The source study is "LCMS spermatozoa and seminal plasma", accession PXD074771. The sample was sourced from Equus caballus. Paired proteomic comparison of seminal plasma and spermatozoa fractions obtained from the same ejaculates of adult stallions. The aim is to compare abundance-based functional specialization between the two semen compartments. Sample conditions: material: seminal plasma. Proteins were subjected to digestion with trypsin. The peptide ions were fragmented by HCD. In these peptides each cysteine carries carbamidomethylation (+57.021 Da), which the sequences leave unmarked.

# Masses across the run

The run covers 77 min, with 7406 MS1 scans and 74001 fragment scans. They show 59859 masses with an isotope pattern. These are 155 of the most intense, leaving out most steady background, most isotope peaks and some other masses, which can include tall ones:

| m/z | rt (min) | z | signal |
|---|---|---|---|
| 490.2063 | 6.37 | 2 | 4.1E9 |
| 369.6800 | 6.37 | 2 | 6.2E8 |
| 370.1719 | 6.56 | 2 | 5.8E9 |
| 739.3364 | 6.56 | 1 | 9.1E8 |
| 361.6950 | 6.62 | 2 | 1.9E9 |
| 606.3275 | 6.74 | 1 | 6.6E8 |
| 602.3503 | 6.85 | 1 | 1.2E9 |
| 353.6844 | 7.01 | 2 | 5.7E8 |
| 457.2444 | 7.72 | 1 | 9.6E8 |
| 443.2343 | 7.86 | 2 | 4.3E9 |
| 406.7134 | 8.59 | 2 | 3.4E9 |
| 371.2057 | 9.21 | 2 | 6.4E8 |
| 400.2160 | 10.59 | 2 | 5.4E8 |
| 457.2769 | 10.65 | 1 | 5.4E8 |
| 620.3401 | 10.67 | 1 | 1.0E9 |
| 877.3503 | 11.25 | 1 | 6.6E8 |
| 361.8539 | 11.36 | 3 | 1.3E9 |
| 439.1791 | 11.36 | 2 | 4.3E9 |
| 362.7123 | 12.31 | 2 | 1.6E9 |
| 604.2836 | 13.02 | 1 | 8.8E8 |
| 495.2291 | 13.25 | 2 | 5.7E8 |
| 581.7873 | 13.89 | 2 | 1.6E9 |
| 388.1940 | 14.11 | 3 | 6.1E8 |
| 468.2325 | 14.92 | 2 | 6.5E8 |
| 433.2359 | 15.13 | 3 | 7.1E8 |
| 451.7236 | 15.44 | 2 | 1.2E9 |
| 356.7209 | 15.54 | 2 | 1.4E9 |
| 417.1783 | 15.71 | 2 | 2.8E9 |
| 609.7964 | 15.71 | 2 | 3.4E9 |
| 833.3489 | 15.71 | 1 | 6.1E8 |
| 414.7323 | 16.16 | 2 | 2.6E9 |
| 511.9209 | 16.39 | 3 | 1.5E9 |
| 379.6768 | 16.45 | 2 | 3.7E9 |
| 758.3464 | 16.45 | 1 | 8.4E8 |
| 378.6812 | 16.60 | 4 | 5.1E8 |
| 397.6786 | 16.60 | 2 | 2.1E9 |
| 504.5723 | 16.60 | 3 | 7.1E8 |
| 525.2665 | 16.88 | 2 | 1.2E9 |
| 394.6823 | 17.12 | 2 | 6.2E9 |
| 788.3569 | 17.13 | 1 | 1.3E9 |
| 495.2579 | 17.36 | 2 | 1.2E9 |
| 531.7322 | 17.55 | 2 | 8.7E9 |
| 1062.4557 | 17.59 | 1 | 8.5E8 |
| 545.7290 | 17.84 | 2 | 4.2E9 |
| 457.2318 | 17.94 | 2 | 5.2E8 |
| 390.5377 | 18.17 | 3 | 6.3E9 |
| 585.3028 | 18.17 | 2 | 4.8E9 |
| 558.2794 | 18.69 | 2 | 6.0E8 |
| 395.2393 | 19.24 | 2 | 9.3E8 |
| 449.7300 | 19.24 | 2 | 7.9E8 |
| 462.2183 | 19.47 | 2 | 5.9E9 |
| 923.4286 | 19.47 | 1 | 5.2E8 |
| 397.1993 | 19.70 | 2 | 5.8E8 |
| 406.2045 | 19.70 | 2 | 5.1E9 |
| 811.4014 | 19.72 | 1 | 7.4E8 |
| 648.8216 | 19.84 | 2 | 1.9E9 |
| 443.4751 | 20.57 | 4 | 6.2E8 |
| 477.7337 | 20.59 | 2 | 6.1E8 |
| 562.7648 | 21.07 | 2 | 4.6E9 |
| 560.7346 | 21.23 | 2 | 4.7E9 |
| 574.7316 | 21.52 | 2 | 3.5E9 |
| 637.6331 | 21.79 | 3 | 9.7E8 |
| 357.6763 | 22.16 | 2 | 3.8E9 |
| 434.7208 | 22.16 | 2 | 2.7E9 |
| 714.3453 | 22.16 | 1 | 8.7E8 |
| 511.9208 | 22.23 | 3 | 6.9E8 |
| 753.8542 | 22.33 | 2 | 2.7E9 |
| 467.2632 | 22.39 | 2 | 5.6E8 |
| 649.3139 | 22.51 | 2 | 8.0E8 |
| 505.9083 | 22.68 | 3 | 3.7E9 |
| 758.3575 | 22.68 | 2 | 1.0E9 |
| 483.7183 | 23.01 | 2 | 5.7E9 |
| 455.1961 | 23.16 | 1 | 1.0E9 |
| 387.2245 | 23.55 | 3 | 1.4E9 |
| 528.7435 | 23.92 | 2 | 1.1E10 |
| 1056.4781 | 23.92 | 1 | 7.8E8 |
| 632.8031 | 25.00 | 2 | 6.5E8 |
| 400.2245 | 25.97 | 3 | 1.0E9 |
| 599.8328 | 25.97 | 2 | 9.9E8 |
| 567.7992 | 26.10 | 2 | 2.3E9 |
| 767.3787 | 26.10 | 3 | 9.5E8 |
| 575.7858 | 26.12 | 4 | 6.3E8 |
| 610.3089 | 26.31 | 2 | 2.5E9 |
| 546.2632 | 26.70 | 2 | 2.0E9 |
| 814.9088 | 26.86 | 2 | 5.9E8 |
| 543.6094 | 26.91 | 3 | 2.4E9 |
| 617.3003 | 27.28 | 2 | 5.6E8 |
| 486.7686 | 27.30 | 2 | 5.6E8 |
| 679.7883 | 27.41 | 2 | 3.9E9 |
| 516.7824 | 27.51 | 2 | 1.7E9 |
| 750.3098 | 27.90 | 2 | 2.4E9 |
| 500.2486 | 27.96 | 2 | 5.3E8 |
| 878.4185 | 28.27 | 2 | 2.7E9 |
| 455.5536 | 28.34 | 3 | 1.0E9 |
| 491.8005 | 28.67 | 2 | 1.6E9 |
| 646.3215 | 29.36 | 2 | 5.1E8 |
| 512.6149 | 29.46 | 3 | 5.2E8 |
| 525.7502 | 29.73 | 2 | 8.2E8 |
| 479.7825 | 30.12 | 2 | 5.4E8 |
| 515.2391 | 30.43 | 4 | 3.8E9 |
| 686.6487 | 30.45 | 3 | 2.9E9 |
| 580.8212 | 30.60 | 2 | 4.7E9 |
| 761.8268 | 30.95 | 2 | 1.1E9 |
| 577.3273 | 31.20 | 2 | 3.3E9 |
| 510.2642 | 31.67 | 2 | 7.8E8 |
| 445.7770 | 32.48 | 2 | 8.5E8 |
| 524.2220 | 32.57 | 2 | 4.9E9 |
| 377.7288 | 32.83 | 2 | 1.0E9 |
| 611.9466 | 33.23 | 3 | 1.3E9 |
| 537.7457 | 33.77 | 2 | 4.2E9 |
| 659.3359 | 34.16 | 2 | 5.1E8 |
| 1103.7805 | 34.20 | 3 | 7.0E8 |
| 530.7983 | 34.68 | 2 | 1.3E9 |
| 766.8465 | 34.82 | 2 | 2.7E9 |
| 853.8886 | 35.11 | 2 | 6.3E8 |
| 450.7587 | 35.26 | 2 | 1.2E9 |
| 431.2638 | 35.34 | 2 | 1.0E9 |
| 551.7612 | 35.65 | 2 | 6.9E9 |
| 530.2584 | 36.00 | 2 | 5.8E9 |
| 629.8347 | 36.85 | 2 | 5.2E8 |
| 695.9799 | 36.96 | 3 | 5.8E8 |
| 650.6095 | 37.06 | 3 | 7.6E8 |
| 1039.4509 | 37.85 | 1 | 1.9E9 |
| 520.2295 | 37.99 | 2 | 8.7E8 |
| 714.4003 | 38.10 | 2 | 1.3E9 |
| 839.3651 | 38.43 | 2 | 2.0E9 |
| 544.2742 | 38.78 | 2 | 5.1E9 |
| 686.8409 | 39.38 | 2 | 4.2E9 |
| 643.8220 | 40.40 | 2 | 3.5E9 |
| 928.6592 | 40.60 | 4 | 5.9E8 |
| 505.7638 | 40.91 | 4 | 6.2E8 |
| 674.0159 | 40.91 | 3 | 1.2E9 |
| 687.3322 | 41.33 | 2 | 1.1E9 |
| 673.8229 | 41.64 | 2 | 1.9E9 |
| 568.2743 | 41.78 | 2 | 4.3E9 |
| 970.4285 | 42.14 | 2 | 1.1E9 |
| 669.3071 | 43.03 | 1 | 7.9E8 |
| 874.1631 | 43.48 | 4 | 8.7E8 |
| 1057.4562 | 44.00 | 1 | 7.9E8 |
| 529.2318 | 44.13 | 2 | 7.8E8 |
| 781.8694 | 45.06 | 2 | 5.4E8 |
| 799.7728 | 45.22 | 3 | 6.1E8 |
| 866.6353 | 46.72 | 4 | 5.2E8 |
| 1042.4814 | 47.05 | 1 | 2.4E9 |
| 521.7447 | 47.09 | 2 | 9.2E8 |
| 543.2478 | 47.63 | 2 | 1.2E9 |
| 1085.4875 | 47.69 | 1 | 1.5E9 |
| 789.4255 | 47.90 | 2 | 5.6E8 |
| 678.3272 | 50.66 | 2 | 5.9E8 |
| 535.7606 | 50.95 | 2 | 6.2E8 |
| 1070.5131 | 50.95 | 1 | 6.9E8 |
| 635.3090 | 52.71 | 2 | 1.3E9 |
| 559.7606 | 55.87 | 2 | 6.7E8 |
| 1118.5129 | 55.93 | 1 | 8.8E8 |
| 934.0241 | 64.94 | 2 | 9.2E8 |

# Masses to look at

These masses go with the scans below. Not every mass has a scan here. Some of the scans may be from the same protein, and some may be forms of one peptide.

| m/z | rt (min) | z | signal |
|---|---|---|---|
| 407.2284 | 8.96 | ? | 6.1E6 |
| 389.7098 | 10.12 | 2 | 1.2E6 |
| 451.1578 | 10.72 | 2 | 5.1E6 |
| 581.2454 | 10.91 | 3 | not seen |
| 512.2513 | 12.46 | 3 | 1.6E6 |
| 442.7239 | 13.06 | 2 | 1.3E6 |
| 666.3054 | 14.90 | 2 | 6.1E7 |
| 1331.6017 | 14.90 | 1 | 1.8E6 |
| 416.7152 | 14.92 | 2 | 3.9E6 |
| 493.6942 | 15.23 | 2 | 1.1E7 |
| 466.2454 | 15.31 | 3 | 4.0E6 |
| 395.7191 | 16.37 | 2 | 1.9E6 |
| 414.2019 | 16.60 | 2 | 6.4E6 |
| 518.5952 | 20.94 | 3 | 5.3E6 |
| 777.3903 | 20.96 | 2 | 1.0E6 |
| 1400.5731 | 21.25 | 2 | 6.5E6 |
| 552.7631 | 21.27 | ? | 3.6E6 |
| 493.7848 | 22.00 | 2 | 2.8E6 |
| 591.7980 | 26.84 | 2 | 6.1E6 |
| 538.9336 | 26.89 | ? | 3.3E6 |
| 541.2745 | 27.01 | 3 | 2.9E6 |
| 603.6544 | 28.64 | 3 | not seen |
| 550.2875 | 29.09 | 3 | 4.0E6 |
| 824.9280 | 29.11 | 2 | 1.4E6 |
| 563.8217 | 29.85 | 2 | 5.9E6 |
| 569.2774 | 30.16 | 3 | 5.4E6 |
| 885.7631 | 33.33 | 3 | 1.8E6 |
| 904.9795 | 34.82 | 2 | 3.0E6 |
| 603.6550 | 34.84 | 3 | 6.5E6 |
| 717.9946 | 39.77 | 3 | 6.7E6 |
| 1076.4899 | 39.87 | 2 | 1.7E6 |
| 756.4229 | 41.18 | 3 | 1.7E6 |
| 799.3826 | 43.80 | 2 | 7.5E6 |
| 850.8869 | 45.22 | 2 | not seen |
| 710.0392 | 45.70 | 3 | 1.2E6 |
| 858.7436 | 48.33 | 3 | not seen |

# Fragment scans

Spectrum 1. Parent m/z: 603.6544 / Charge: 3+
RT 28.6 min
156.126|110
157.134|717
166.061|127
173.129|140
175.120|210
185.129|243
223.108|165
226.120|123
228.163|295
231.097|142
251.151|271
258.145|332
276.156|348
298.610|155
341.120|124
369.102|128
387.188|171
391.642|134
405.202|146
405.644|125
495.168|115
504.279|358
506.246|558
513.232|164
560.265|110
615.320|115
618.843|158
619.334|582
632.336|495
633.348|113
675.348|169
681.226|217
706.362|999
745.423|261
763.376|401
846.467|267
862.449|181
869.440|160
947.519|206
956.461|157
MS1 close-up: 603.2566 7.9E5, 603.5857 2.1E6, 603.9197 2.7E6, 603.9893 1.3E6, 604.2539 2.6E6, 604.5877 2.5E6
Leading candidate: IHPQTGEVTTLQTLDR, firm
From: Protocadherin-16 (DCHS1, F6XB32)
Assignments: 632.336 is y_5+; 763.376 is b_7+; 504.279 is y_4+; 251.151 is b_2+; 846.467 is y_7+; 745.423 is y_6+; 175.120 is y_1+; 947.519 is y_8+; 862.449 is b_8+; 387.188 is internal TGEV; 513.232 is internal PQTGE

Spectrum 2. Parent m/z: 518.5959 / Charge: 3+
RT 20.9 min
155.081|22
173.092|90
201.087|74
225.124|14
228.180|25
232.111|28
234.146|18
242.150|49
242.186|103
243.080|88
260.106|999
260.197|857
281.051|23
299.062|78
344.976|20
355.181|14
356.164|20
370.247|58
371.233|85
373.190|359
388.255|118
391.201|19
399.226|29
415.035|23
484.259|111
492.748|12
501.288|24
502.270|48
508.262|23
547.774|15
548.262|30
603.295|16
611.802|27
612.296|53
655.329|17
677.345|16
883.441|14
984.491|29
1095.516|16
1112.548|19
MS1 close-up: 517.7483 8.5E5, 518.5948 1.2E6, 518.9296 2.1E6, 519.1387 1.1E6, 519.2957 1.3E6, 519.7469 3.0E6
Leading candidate: AELQQTDLFHHSK, good
From: Procollagen-lysine,2-oxoglutarate 5-dioxygenase 1 (PLOD1, A0A9L0T8Q4)
Assignments: 173.092 is a_2+; 201.087 is b_2+; 612.296 is y_10-NH3++; 548.262 is y_9-NH3++; 984.491 is y_8+; 611.802 is y_10-H2O++; 508.262 is y_4+; 1112.548 is y_9+; 234.146 is y_2+; 655.329 is y_5+; 677.345 is y_11++; 1095.516 is y_9-NH3+; 547.774 is y_9-H2O++; 883.441 is y_7+; 492.748 is y_8++

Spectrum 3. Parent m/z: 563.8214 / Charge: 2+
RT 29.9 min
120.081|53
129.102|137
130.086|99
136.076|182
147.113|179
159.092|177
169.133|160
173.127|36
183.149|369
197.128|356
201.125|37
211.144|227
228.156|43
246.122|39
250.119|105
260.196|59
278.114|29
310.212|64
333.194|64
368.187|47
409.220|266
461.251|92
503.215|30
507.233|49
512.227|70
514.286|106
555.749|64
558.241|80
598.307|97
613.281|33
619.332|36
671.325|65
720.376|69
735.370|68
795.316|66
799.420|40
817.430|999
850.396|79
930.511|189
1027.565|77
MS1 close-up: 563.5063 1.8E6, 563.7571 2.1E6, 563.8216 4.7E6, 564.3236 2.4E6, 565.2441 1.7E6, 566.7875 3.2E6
Leading candidate: VPLPTTEELK, firm
From: Protein XRP2 (RP2, A0A9L0SHH2)
Assignments: 817.430 is y_7+; 183.149 is internal PL-CO; 197.128 is b_2+; 409.220 is y_7++; 211.144 is internal PL; 930.511 is y_8+; 147.113 is y_1+; 169.133 is a_2+; 129.102 is y_1-H2O+; 514.286 is y_9++; 130.086 is y_1-NH3+; 558.241 is internal PTTEE; 1027.565 is y_9+; 720.376 is y_6+; 671.325 is internal PTTEEL; 310.212 is b_3+; 260.196 is y_2+; 799.420 is y_7-H2O+; 619.332 is y_5+

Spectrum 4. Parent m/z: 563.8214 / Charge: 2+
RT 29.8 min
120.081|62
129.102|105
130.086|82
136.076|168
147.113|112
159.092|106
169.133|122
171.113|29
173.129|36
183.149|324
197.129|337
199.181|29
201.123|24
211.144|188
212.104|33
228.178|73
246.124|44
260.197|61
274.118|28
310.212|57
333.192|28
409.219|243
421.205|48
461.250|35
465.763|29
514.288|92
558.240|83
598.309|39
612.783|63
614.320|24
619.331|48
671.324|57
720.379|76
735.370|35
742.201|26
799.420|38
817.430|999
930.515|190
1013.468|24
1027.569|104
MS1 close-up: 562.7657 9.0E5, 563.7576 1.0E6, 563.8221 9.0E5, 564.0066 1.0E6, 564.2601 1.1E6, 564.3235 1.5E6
Same precursor as scan 3 and at about the same time. Recurring here: that scan's y_2+, y_5+, y_6+, y_7+, y_7++, y_8+, y_9+ and y_9++.
Leading candidate: VPLPTTEELK, firm
From: Protein XRP2 (RP2, A0A9L0SHH2)
Assignments: 817.430 is y_7+; 197.129 is b_2+; 183.149 is internal PL-CO; 409.219 is y_7++; 930.515 is y_8+; 211.144 is internal PL; 169.133 is a_2+; 147.113 is y_1+; 129.102 is y_1-H2O+; 1027.569 is y_9+; 514.288 is y_9++; 558.240 is internal PTTEE; 130.086 is y_1-NH3+; 720.379 is y_6+; 260.197 is y_2+; 310.212 is b_3+; 671.324 is internal PTTEEL; 619.331 is y_5+; 799.420 is y_7-H2O+; 465.763 is y_8++

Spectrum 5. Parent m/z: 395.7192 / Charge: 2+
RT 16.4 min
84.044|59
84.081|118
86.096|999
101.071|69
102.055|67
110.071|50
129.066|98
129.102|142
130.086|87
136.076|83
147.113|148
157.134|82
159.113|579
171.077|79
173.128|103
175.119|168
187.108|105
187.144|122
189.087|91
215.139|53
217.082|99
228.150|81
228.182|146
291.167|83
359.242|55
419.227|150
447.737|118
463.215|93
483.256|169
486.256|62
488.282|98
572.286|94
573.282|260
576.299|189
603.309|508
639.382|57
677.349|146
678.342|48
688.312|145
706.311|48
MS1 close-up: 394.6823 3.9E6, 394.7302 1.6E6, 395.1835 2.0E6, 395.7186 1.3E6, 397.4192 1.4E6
Leading candidate: LTLGDGSK, firm
From: Ferritin (F6TX31)
Assignments: 86.096 is imm. L/I; 576.299 is y_6+; 147.113 is y_1+; 677.349 is y_7+; 129.102 is y_1-H2O+; 187.144 is a_2+; 84.081 is imm. K-NH3; 463.215 is y_5+; 130.086 is y_1-NH3+; 291.167 is y_3+; 215.139 is b_2+

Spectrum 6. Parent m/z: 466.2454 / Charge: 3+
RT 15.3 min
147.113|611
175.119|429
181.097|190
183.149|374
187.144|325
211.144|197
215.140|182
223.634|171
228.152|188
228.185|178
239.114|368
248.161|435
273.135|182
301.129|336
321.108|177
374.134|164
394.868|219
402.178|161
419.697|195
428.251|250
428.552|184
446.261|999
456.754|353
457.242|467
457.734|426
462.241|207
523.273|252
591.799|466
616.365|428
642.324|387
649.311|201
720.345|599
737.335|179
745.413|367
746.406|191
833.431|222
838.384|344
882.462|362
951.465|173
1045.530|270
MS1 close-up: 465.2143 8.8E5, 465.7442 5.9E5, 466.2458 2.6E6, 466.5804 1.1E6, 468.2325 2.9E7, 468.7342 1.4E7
Leading candidate: LTHYHEGLPTTK, firm
From: Procollagen-lysine,2-oxoglutarate 5-dioxygenase 1 (PLOD1, A0A9L0T8Q4)
Assignments: 446.261 is y_4+; 147.113 is y_1+; 591.799 is y_10++; 248.161 is y_2+; 616.365 is y_6+; 642.324 is y_11++; 183.149 is internal LP-CO; 239.114 is internal TH; 745.413 is y_7+; 882.462 is y_8+; 838.384 is b_7+; 301.129 is internal HY; 187.144 is a_2+; 1045.530 is y_9+; 523.273 is y_9++; 428.251 is y_4-H2O+; 394.868 is y_10+++; 211.144 is internal LP; 419.697 is b_7++; 428.552 is y_11+++; 273.135 is internal HY-CO; 215.140 is b_2+; 951.465 is b_8+; 223.634 is y_4++; 402.178 is internal THY

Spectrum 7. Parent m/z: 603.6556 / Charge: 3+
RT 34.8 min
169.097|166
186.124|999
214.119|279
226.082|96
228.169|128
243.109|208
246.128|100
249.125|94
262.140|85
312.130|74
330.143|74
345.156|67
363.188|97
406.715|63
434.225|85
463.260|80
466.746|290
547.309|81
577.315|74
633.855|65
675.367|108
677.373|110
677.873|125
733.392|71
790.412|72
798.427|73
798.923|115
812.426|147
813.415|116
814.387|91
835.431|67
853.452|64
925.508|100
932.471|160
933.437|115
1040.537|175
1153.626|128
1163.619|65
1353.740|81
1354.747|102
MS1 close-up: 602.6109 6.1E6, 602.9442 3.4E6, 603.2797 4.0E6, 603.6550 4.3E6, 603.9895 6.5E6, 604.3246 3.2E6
Leading candidate: NVNQSLLDLHQLATDK, firm
From: Ferritin (F6TX31)
Assignments: 186.124 is a_2+; 214.119 is b_2+; 243.109 is internal NQ; 1040.537 is y_9+; 812.426 is y_7+; 1153.626 is y_10+; 677.873 is y_12++ isotope; 798.923 is y_14++ isotope; 677.373 is y_12++; 675.367 is y_6+; 1354.747 is y_12+ isotope; 925.508 is y_8+; 363.188 is y_3+; 434.225 is y_4+; 262.140 is y_2+; 547.309 is y_5+; 1353.740 is y_12+; 463.260 is y_8++; 312.130 is internal NQS-H2O; 330.143 is internal NQS; 577.315 is y_10++; 798.427 is y_14++; 633.855 is y_11++; 406.715 is y_7++

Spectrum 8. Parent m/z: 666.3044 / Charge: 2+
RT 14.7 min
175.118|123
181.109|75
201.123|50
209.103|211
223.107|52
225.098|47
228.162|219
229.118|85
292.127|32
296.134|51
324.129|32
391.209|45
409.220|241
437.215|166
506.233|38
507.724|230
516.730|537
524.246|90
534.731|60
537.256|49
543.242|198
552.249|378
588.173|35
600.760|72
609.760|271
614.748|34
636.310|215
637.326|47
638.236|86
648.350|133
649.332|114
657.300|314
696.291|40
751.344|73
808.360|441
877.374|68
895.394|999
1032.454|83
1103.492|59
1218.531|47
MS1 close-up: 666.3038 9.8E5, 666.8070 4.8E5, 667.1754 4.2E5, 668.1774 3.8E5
Leading candidate: IDAHSGDVCTTR, firm
From: Protocadherin-16 (DCHS1, F6XB32)
Assignments: 895.394 is y_8+; 516.730 is y_9++; 808.360 is y_7+; 552.249 is y_10++; 657.300 is parent-H2O++; 609.760 is y_11++; 409.220 is a_4+; 507.724 is y_9-H2O++; 636.310 is y_5+; 209.103 is internal AH; 543.242 is y_10-H2O++; 437.215 is b_4+; 175.118 is y_1+; 524.246 is b_5+; 229.118 is b_2+; 1032.454 is y_9+; 181.109 is internal AH-CO; 751.344 is y_6+; 600.760 is y_11-H2O++; 877.374 is y_8-H2O+; 1103.492 is y_10+; 296.134 is internal AHS; 201.123 is a_2+; 225.098 is internal HS; 696.291 is b_7+; 506.233 is b_5-H2O+; 324.129 is internal DAH

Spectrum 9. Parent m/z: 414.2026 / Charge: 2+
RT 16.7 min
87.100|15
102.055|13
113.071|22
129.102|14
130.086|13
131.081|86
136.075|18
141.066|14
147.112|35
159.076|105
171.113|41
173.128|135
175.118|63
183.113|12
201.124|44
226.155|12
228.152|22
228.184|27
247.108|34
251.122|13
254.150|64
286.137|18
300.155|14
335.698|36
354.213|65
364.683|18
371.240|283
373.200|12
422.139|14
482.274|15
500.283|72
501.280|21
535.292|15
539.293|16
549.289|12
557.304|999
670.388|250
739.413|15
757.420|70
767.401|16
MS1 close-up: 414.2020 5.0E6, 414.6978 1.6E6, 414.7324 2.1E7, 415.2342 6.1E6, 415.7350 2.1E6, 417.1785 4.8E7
Leading candidate: MFVSESK, tentative
From: Protein XRP2 (RP2, A0A9L0SHH2), if the peptide is right
Assignments: 147.112 is y_1+; 129.102 is y_1-H2O+; 102.055 is imm. E; 130.086 is y_1-NH3+; 251.122 is a_2+; 549.289 is y_5+
Likely interfering peptide: ASIGEPVR/2 at m/z 414.73, with 159.076 is b_2+; 175.118 is y_1+; 371.240 is y_3+; 500.283 is y_4+; 557.304 is y_5+; 670.388 is y_6+; 757.420 is y_7+

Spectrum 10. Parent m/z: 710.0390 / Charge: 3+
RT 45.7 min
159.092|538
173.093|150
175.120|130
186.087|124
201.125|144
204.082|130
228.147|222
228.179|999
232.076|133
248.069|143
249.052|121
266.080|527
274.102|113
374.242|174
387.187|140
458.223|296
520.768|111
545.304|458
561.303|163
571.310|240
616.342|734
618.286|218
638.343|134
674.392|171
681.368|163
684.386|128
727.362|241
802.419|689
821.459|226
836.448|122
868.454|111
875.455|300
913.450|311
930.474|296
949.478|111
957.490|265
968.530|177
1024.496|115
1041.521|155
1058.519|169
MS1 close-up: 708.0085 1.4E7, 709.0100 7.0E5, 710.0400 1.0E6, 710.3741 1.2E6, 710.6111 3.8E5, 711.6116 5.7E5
Leading candidate: LSQEILSDALQQWAGNNIK, firm
From: Small membrane A-kinase anchor protein (C2orf88, A0A9L0RUM5)
Assignments: 616.342 is y_6+; 802.419 is y_7+; 159.092 is imm. W; 545.304 is y_5+; 913.450 is y_8-NH3+; 458.223 is b_4+; 930.474 is y_8+; 957.490 is b_9+; 571.310 is b_5+; 374.242 is y_3+; 1058.519 is y_9+; 1041.521 is y_9-NH3+; 201.125 is b_2+; 387.187 is internal LSDA; 684.386 is b_6+; 274.102 is internal SDA; 868.454 is b_8-H2O+

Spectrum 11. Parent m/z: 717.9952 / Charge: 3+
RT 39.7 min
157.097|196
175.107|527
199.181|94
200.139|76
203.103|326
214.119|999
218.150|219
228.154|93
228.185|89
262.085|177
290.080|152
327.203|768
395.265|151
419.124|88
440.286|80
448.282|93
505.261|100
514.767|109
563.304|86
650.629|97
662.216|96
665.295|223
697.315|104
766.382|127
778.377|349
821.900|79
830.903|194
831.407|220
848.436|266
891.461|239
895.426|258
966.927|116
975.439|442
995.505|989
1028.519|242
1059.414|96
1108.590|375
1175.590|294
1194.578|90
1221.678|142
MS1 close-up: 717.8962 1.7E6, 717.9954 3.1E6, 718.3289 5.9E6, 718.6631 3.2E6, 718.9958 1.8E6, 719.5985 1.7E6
Leading candidate: TTCEENEIFHILCGTEAK, firm
From: Beta-defensin (DEFB121, A0A3Q2I8J9)
Assignments: 175.107 is a_2+; 975.439 is y_16++; 778.377 is y_7+; 203.103 is b_2+; 1175.590 is y_10+; 895.426 is y_15++; 1028.519 is y_9+; 891.461 is y_8+; 665.295 is y_6+; 831.407 is y_14++ isotope; 218.150 is y_2+; 830.903 is y_14++; 262.085 is internal TC; 290.080 is internal CE; 766.382 is y_13++; 966.927 is y_16-NH3++; 514.767 is y_9++; 505.261 is y_5+; 650.629 is y_16+++; 419.124 is internal CEE; 821.900 is y_14-H2O++; 200.139 is y_2-H2O+

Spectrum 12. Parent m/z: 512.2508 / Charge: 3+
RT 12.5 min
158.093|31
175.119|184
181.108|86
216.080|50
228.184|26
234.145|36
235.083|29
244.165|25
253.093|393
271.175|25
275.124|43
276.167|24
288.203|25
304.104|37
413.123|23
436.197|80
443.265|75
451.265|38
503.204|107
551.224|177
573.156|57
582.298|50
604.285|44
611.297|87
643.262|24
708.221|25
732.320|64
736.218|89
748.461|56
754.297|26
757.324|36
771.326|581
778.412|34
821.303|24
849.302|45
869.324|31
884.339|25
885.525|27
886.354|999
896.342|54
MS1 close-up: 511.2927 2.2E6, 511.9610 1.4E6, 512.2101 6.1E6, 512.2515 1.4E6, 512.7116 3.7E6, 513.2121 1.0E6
Leading candidate: ADSAHFQPVSNHPK, speculative
From: Melatonin-related receptor (GPR50, F6YWA4), if the peptide is right
Assignments: 582.298 is y_5+; 757.324 is b_7+; 778.412 is y_7+; 244.165 is y_2+

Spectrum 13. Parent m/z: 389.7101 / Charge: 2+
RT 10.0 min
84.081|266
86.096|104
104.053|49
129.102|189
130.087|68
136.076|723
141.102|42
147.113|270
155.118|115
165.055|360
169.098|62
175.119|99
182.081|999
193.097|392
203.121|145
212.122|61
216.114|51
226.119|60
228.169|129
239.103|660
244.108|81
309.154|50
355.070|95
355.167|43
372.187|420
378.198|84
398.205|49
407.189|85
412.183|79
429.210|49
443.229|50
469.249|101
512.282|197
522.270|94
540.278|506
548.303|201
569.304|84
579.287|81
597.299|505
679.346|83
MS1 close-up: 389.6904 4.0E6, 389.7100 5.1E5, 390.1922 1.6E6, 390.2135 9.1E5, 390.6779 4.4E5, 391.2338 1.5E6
Leading candidate: VMAVSGSK, good
From: Protocadherin-16 (DCHS1, F6XB32)
Assignments: 147.113 is y_1+; 84.081 is imm. K-NH3; 548.303 is y_6+; 129.102 is y_1-H2O+; 203.121 is a_2+; 378.198 is y_4+; 679.346 is y_7+; 130.087 is y_1-NH3+; 104.053 is imm. M

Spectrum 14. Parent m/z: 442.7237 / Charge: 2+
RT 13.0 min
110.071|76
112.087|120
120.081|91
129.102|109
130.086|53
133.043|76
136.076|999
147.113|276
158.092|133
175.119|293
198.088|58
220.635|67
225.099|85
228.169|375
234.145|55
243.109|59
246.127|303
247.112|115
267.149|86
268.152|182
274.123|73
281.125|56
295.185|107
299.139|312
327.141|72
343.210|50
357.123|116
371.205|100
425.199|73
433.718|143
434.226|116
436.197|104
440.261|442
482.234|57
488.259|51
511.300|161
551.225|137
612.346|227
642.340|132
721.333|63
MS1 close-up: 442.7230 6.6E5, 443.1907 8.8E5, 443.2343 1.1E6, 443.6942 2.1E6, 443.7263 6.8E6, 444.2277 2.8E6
Leading candidate: QNMAPPAR, firm
From: ADAM metallopeptidase domain 28 (ADAM28, A0A3Q2HRW3)
Assignments: 440.261 is y_4+; 175.119 is y_1+; 511.300 is y_5+; 433.718 is parent-H2O++; 158.092 is y_1-NH3+; 642.340 is y_6+; 112.087 is imm. R-NH3; 357.123 is b_3-NH3+; 225.099 is b_2-H2O+; 220.635 is y_4++; 243.109 is b_2+; 343.210 is y_3+

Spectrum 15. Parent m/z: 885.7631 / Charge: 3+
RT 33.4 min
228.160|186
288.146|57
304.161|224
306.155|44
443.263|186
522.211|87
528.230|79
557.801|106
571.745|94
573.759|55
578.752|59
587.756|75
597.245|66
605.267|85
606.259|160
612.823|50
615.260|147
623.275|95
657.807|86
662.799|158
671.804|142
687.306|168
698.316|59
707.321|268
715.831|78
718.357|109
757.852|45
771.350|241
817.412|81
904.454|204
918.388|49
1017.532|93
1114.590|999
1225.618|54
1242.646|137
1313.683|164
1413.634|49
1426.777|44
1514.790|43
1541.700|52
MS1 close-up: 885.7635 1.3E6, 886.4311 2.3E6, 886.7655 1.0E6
Leading candidate: APHSCHVEHSSLAQPLSVLWDER, fair
Assignments: 1114.590 is y_9+; 707.321 is b_13++; 771.350 is b_14++; 304.161 is y_2+; 904.454 is y_7+; 1313.683 is y_11+; 606.259 is b_11-H2O++; 662.799 is b_12-H2O++; 615.260 is b_11++; 671.804 is b_12++; 1242.646 is y_10+; 718.357 is y_5+; 557.801 is y_9++; 571.745 is b_10++; 1017.532 is y_8+; 605.267 is y_4+; 817.412 is y_6+; 528.230 is b_9++; 698.316 is b_13-H2O++; 288.146 is b_3-H2O+; 1225.618 is y_10-NH3+; 1541.700 is b_14+; 612.823 is y_10-H2O++; 918.388 is b_8+; 1413.634 is b_13+; 306.155 is b_3+; 1426.777 is y_12+

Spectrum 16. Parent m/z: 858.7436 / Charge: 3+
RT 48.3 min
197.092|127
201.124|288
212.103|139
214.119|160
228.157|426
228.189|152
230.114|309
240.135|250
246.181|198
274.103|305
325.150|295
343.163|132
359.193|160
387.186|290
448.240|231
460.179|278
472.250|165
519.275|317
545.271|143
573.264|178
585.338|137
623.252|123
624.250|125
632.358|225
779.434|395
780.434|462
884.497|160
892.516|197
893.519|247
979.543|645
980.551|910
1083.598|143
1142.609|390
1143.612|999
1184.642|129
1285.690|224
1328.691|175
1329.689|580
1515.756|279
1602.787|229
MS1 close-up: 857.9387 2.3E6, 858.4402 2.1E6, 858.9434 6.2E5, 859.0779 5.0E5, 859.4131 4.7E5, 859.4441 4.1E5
Leading candidate: (+42.01)-ATQFTYEDYQTTAQWLLSHTK, good
From: a variant or close relative of Purine nucleoside phosphorylase (LOC100072592, A0A9L0SGN6)
Assignments: 325.150 is b_3-H2O+; 1285.690 is y_11+; 573.264 is b_5-H2O+; 472.250 is y_4+; 884.497 is y_7+; 1083.598 is y_9+; 585.338 is y_5+; 343.163 is b_3+; 1184.642 is y_10+; 197.092 is b_2-H2O+
Likely interfering peptide: ISGEWYSIFLASDVK/2 at m/z 857.94, with 201.124 is b_2+; 246.181 is y_2+; 387.186 is b_4+; 448.240 is y_4+; 519.275 is y_5+; 632.358 is y_6+; 779.434 is y_7+; 892.516 is y_8+; 979.543 is y_9+; 1142.609 is y_10+; 1328.691 is y_11+

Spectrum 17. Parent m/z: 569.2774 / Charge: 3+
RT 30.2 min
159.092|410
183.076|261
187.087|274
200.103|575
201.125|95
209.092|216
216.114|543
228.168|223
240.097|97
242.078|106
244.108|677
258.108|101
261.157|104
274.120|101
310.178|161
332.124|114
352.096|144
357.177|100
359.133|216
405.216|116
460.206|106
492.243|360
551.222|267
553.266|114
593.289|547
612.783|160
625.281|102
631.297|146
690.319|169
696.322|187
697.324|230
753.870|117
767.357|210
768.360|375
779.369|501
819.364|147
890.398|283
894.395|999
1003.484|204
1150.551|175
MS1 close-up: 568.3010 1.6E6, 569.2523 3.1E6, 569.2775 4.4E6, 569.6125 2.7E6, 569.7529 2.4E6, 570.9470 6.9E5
Leading candidate: AQVEQFLAEHGGEYK, firm
From: Procollagen-lysine,2-oxoglutarate 5-dioxygenase 1 (PLOD1, A0A9L0T8Q4)
Assignments: 200.103 is b_2+; 890.398 is y_8+; 183.076 is b_2-NH3+; 1003.484 is y_9+; 1150.551 is y_10+; 690.319 is y_6+; 310.178 is y_2+; 819.364 is y_7+; 631.297 is y_11-NH3++; 753.870 is y_13++; 553.266 is y_5+; 357.177 is internal QVE
Likely interfering peptide: GWDWTSGSNK/2 at m/z 569.25, with 244.108 is b_2+; 261.157 is y_2+; 359.133 is b_3+; 492.243 is y_5+; 593.289 is y_6+; 779.369 is y_7+; 894.395 is y_8+

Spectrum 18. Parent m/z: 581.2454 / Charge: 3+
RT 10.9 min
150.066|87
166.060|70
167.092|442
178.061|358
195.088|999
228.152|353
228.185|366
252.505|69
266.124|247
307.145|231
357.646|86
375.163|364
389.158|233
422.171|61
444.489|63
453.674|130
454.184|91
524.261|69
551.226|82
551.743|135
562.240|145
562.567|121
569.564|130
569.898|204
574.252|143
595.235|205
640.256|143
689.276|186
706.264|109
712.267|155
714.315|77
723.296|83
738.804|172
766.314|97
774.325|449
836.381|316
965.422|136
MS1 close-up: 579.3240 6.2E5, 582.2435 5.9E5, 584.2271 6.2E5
Leading candidate: GHAVCDHELQCQCK, firm
From: ADAM metallopeptidase domain 28 (ADAM28, A0A3Q2HRW3)
Assignments: 195.088 is b_2+; 774.325 is y_12++; 167.092 is a_2+; 836.381 is y_6+; 266.124 is b_3+; 389.158 is b_7++; 307.145 is y_2+; 595.235 is y_4+; 689.276 is y_10++; 738.804 is y_11++; 562.240 is y_13+++; 574.252 is b_10++; 640.256 is b_6+; 965.422 is y_7+; 551.743 is y_8++; 453.674 is b_8++; 706.264 is y_5-NH3+; 723.296 is y_5+

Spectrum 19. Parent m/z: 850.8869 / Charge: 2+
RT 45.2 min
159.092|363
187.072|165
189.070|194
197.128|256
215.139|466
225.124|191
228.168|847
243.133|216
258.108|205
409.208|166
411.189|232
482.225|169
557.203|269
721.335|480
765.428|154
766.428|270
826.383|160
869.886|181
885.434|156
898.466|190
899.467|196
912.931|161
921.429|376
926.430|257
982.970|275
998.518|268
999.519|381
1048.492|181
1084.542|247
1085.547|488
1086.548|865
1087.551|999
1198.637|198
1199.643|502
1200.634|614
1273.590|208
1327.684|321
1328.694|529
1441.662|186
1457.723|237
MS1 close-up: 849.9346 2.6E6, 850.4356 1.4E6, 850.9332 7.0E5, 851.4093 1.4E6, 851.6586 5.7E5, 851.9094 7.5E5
Leading candidate: MGAPADCLAEYLFDK, good
From: Ferritin (F6TX31)
Assignments: 721.335 is y_12++; 998.518 is y_8+; 189.070 is b_2+; 1441.662 is y_12+; 409.208 is y_3+; 885.434 is y_7+

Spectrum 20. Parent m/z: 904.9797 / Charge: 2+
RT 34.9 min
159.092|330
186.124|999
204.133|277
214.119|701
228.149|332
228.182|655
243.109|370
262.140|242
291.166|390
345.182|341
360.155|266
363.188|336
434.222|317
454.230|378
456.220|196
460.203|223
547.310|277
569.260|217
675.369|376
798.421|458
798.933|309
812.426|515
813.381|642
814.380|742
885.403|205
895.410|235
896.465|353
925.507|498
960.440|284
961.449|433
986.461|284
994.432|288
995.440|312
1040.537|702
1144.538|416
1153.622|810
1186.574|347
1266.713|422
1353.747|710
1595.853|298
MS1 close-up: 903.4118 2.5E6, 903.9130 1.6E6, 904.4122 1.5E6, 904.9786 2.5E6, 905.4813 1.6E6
Same neutral mass as scan 7, at another charge and at about the same time. Shared peaks include that scan's y_5+, y_6+, y_7+, y_8+, y_9+, y_10+, y_12+ and y_14++.
Leading candidate: NVNQSLLDLHQLATDK, firm
From: Ferritin (F6TX31)
Assignments: 186.124 is a_2+; 1153.622 is y_10+; 1353.747 is y_12+; 1040.537 is y_9+; 214.119 is b_2+; 812.426 is y_7+; 925.507 is y_8+; 798.421 is y_14++; 1266.713 is y_11+; 675.369 is y_6+; 243.109 is internal NQ; 896.465 is parent-NH3++; 363.188 is y_3+; 434.222 is y_4+; 1595.853 is y_14+; 547.310 is y_5+; 262.140 is y_2+; 456.220 is b_4+

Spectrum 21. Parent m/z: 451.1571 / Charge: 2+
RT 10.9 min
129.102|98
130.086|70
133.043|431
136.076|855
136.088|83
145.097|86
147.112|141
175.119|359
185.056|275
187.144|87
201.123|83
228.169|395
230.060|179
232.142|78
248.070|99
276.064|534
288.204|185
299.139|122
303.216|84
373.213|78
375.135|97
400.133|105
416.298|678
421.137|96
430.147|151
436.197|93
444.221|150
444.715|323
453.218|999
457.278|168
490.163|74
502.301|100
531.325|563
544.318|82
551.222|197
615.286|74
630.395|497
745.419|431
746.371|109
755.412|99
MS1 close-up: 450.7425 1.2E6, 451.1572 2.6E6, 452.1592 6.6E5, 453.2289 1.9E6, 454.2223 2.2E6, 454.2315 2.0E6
Leading candidate: not identified

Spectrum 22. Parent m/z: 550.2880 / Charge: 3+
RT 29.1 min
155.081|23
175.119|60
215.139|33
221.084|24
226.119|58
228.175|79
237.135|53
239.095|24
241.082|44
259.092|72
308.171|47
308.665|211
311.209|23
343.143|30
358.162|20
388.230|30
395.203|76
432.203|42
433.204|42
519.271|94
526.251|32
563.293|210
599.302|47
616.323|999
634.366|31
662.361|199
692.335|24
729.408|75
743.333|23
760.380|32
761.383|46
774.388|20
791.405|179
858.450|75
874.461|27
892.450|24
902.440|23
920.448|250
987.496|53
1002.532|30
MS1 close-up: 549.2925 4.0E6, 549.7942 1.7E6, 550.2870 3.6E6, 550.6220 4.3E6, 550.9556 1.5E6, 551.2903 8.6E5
Leading candidate: VHASPAVEEIPMNVR, firm
From: Melatonin-related receptor (GPR50, F6YWA4)
Assignments: 616.323 is y_5+; 920.448 is b_9+; 308.665 is y_5++; 563.293 is b_6+; 662.361 is b_7+; 791.405 is b_8+; 519.271 is y_4+; 395.203 is b_4+; 729.408 is y_6+; 858.450 is y_7+; 259.092 is internal EE; 175.119 is y_1+; 987.496 is y_8+; 237.135 is b_2+; 308.171 is b_3+; 599.302 is y_5-NH3+; 241.082 is internal EE-H2O; 526.251 is internal PAVEE; 634.366 is a_7+; 343.143 is internal PMN; 388.230 is y_3+; 892.450 is a_9+; 902.440 is b_9-H2O+; 358.162 is internal VEE

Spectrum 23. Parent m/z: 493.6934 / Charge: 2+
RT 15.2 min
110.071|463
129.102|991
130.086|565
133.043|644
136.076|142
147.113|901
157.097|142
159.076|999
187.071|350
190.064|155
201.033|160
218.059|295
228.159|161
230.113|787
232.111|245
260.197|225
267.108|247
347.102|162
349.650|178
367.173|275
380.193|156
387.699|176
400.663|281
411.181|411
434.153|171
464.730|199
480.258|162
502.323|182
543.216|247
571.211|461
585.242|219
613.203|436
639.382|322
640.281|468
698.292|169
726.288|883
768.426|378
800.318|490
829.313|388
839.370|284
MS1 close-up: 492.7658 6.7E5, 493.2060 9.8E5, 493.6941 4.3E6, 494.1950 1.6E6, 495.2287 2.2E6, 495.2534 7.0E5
Leading candidate: none found

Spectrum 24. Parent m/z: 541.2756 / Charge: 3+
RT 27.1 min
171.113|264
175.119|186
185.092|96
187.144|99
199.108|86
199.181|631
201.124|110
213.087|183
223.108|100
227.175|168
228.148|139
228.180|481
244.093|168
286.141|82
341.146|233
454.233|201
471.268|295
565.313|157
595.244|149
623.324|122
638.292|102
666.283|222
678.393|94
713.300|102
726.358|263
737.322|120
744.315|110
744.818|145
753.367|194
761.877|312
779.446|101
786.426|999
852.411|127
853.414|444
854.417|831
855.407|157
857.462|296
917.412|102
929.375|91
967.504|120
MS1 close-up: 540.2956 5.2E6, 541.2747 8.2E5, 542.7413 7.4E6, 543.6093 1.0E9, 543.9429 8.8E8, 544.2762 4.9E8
Leading candidate: VADINDHAPAFPQAR, firm
From: Protocadherin-16 (DCHS1, F6XB32)
Assignments: 786.426 is y_7+; 761.877 is y_14++; 857.462 is y_8+; 471.268 is y_4+; 171.113 is b_2+; 726.358 is y_13++; 753.367 is y_14-NH3++; 175.119 is y_1+; 228.148 is y_2-H2O+; 286.141 is b_3+

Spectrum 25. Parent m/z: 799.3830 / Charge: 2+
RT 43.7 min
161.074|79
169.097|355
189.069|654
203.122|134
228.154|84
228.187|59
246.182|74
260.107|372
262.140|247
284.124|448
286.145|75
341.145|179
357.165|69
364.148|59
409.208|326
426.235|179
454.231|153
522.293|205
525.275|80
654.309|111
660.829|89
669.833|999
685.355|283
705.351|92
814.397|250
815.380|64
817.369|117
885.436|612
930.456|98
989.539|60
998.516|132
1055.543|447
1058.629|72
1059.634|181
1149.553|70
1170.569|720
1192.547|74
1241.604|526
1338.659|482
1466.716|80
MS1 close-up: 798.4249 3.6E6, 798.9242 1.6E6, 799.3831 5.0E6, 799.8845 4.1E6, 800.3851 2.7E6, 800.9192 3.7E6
Leading candidate: MGAPADGLAEYLFDK, firm
From: a variant or close relative of Ferritin (F6TX31)
Assignments: 669.833 is y_12++; 1170.569 is y_10+; 189.069 is b_2+; 885.436 is y_7+; 1241.604 is y_11+; 1338.659 is y_12+; 284.124 is internal PAD; 1055.543 is y_9+; 260.107 is b_3+; 169.097 is internal AP; 409.208 is y_3+; 685.355 is y_5+; 814.397 is y_6+; 262.140 is y_2+; 522.293 is y_4+; 341.145 is internal PADG; 454.231 is internal PADGL; 998.516 is y_8+; 705.351 is y_13++; 660.829 is y_12-H2O++; 1466.716 is y_14+; 161.074 is a_2+; 364.148 is internal AEY

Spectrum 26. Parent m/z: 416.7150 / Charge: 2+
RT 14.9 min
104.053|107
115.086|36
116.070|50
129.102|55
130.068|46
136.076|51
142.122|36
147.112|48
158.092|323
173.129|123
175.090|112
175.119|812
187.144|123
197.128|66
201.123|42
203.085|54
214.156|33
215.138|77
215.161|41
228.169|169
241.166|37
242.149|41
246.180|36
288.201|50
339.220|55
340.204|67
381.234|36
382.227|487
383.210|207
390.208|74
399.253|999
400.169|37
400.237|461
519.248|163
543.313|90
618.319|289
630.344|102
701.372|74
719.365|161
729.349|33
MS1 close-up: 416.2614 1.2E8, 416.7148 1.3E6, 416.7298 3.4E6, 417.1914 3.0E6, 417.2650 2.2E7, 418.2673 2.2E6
Leading candidate: MASPAEVK, good
From: Small membrane A-kinase anchor protein (C2orf88, A0A9L0RUM5)
Assignments: 228.169 is y_2-H2O+; 175.090 is a_2+; 104.053 is imm. M; 630.344 is y_6+; 543.313 is y_5+; 701.372 is y_7+; 129.102 is y_1-H2O+; 203.085 is b_2+; 147.112 is y_1+; 246.180 is y_2+

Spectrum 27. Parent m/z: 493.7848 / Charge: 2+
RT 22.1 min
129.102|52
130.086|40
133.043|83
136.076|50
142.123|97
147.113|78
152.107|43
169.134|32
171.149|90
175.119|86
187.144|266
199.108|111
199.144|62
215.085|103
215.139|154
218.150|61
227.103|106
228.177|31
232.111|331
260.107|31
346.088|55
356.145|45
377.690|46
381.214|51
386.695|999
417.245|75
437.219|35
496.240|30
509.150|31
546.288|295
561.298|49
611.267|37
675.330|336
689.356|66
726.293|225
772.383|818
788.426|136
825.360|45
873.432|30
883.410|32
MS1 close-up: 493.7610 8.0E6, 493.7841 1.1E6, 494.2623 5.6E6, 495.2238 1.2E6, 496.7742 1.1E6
Leading candidate: VVVQDLGTR, good
From: Protocadherin-16 (DCHS1, F6XB32)
Assignments: 788.426 is y_7+; 171.149 is a_2+; 175.119 is y_1+; 689.356 is y_6+; 199.144 is b_2+; 561.298 is y_5+
Likely interfering peptide: LTPEEIER/2 at m/z 493.76, with 215.139 is b_2+; 417.245 is y_3+; 546.288 is y_4+; 675.330 is y_5+; 772.383 is y_6+; 873.432 is y_7+

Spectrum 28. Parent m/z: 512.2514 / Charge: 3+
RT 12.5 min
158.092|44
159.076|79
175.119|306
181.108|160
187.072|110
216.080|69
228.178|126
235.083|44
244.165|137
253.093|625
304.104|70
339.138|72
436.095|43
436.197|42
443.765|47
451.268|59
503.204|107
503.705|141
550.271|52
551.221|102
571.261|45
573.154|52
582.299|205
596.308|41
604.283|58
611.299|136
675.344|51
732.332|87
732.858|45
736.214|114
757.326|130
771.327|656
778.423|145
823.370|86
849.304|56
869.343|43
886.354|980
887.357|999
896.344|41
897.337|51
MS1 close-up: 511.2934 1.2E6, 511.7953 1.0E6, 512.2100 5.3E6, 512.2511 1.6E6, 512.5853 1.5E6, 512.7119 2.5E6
Leading candidate: ADSAHFQPVSNHPK, fair
From: Melatonin-related receptor (GPR50, F6YWA4), if the peptide is right
Assignments: 582.299 is y_5+; 778.423 is y_7+; 244.165 is y_2+; 757.326 is b_7+; 187.072 is b_2+; 159.076 is a_2+

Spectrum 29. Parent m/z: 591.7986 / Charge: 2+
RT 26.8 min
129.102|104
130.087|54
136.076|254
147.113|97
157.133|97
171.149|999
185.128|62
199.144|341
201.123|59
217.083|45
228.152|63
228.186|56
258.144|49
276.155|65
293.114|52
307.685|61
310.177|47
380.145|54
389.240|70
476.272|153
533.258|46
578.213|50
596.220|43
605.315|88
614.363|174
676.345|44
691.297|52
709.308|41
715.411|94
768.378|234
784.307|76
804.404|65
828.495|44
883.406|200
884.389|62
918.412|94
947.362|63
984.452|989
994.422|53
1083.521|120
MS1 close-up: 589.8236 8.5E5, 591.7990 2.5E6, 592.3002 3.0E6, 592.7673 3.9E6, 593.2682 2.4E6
Leading candidate: VVTDYESLEK, firm
From: a variant or close relative of Purine nucleoside phosphorylase (LOC100072592, A0A9L0SGN6)
Assignments: 171.149 is a_2+; 984.452 is y_8+; 199.144 is b_2+; 136.076 is imm. Y; 768.378 is y_6+; 883.406 is y_7+; 476.272 is y_4+; 1083.521 is y_9+; 129.102 is y_1-H2O+; 147.113 is y_1+; 605.315 is y_5+; 389.240 is y_3+; 276.155 is y_2+; 201.123 is internal VT; 130.087 is y_1-NH3+; 380.145 is internal TDY; 293.114 is internal YE; 258.144 is y_2-H2O+; 533.258 is y_9-H2O++; 217.083 is internal TD

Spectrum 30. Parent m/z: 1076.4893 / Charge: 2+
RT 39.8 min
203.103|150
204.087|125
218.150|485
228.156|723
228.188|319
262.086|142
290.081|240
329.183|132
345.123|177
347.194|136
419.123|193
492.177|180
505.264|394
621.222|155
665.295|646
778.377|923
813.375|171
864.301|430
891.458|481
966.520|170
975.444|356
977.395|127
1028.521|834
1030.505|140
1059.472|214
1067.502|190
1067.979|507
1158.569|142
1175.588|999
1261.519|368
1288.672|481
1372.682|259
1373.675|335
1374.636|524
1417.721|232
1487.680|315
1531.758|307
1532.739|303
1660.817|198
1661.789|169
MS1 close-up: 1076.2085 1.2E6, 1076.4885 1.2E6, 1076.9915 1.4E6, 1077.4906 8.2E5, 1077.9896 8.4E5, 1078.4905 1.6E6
The same neutral mass as scan 11, at another charge and at about the same time. Shared peaks include that scan's y_2+, y_5+, y_6+, y_7+, y_8+, y_9+, y_10+ and y_16++.
Leading candidate: TTCEENEIFHILCGTEAK, firm
From: Beta-defensin (DEFB121, A0A3Q2I8J9)
Assignments: 1175.588 is y_10+; 778.377 is y_7+; 1028.521 is y_9+; 665.295 is y_6+; 1067.979 is parent-NH3++; 218.150 is y_2+; 1288.672 is y_11+; 891.458 is y_8+; 864.301 is b_7+; 505.264 is y_5+; 1261.519 is b_10+; 975.444 is y_16++; 1487.680 is b_12+; 1531.758 is y_13+; 290.081 is internal CE; 1417.721 is y_12+; 1660.817 is y_14+; 419.123 is internal CEE; 492.177 is b_4+; 345.123 is b_3-H2O+; 621.222 is b_5+; 203.103 is b_2+; 1158.569 is y_10-NH3+; 262.086 is internal TC; 347.194 is y_3+; 329.183 is y_3-H2O+; 977.395 is b_8+

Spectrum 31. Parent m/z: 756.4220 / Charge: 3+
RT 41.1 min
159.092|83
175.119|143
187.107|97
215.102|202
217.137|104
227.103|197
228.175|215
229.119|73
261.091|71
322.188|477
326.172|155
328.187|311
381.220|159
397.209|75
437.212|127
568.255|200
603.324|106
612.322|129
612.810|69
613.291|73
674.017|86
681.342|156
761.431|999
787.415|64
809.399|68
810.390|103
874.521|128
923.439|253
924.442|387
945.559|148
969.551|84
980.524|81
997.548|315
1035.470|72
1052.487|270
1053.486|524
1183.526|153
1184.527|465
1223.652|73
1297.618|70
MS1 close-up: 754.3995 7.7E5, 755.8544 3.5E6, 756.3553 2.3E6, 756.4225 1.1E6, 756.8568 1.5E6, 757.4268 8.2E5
Leading candidate: QLYRPEPLPEVALPGSFVVR, good
From: Protocadherin-16 (DCHS1, F6XB32)
Assignments: 761.431 is y_7+; 997.548 is b_8+; 381.220 is y_7++; 326.172 is internal PEV; 945.559 is y_9+; 175.119 is y_1+; 612.322 is b_10++; 874.521 is y_8+; 603.324 is b_10-H2O++; 969.551 is a_8+; 980.524 is b_8-NH3+; 397.209 is internal PEVA; 1223.652 is b_10+; 787.415 is b_6+
Likely interfering peptide: VDIMENQIMDFR/2 at m/z 755.85, with 215.102 is b_2+; 322.188 is y_2+; 328.187 is b_3+; 437.212 is y_3+; 568.255 is y_4+; 681.342 is y_5+; 809.399 is y_6+; 923.439 is y_7+; 1052.487 is y_8+; 1183.526 is y_9+

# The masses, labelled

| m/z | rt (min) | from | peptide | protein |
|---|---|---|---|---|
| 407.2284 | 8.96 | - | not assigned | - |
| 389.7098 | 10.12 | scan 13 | VMAVSGSK | DCHS1 |
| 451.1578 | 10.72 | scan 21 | not assigned | - |
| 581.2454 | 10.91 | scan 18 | GHAVCDHELQCQCK | ADAM28 |
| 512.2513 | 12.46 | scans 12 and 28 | ADSAHFQPVSNHPK (uncertain) | GPR50, if the peptide is right |
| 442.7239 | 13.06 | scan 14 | QNMAPPAR | ADAM28 |
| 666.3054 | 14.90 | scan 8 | IDAHSGDVCTTR | DCHS1 |
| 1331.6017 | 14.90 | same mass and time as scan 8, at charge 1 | IDAHSGDVCTTR | DCHS1 |
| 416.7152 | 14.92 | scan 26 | MASPAEVK | C2orf88 |
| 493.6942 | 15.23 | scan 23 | not assigned | - |
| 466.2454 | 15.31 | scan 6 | LTHYHEGLPTTK | PLOD1 |
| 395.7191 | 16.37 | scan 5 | LTLGDGSK | Ferritin (F6TX31) |
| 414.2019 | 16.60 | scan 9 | MFVSESK (only a guess) | RP2, if the peptide is right |
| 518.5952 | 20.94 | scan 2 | AELQQTDLFHHSK | PLOD1 |
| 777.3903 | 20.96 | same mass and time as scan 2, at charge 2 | AELQQTDLFHHSK | PLOD1 |
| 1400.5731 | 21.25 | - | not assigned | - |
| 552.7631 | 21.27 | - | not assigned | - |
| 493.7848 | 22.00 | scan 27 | VVVQDLGTR | DCHS1 |
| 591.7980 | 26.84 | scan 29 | VVTDYESLEK | a variant or close relative of Purine nucleoside phosphorylase (A0A9L0SGN6) |
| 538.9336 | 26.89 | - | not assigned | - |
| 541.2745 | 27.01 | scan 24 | VADINDHAPAFPQAR | DCHS1 |
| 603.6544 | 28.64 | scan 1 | IHPQTGEVTTLQTLDR | DCHS1 |
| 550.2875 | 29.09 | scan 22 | VHASPAVEEIPMNVR | GPR50 |
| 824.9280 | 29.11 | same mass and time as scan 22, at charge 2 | VHASPAVEEIPMNVR | GPR50 |
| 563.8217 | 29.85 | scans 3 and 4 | VPLPTTEELK | RP2 |
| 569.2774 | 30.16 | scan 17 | AQVEQFLAEHGGEYK | PLOD1 |
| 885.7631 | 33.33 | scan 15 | APHSCHVEHSSLAQPLSVLWDER (uncertain) | - |
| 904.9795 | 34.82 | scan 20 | NVNQSLLDLHQLATDK | Ferritin (F6TX31) |
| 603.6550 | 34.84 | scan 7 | NVNQSLLDLHQLATDK | Ferritin (F6TX31) |
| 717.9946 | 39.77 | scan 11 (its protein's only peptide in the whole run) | TTCEENEIFHILCGTEAK | DEFB121 (rests on one peptide) |
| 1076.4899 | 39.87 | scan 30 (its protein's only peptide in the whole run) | TTCEENEIFHILCGTEAK | DEFB121 (rests on one peptide) |
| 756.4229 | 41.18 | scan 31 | QLYRPEPLPEVALPGSFVVR | DCHS1 |
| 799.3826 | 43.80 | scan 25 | MGAPADGLAEYLFDK | a variant or close relative of Ferritin (F6TX31) |
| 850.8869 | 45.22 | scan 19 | MGAPADCLAEYLFDK | Ferritin (F6TX31) |
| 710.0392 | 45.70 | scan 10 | LSQEILSDALQQWAGNNIK | C2orf88 |
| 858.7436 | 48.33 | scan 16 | (+42.01)-ATQFTYEDYQTTAQWLLSHTK | a variant or close relative of Purine nucleoside phosphorylase (A0A9L0SGN6) |

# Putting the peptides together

- Scans 1, 8, 13, 24, 27 and 31: 6 peptides of Protocadherin-16 (DCHS1, F6XB32). These scans cover residues 128-142, 470-489, 626-637, 981-989, 1067-1074 and 1151-1166 of its 3293 residues.
- Scans 2, 6 and 17: 3 peptides of Procollagen-lysine,2-oxoglutarate 5-dioxygenase 1 (PLOD1, A0A9L0T8Q4). These scans cover residues 319-333, 452-464 and 692-703 of its 715 residues.
- Scans 5, 7, 19, 20 and 25: 4 peptides of Ferritin (F6TX31) or of its close relatives.
- Scans 10 and 26: 2 peptides of Small membrane A-kinase anchor protein (C2orf88, A0A9L0RUM5). These scans cover residues 38-45 and 65-83 of its 95 residues.
- Scans 14 and 18: 2 peptides of ADAM metallopeptidase domain 28 (ADAM28, A0A3Q2HRW3). These scans cover residues 190-197 and 643-656 of its 805 residues.
- Scans 16 and 29: 2 peptides of Purine nucleoside phosphorylase (LOC100072592, A0A9L0SGN6) or of its close relatives.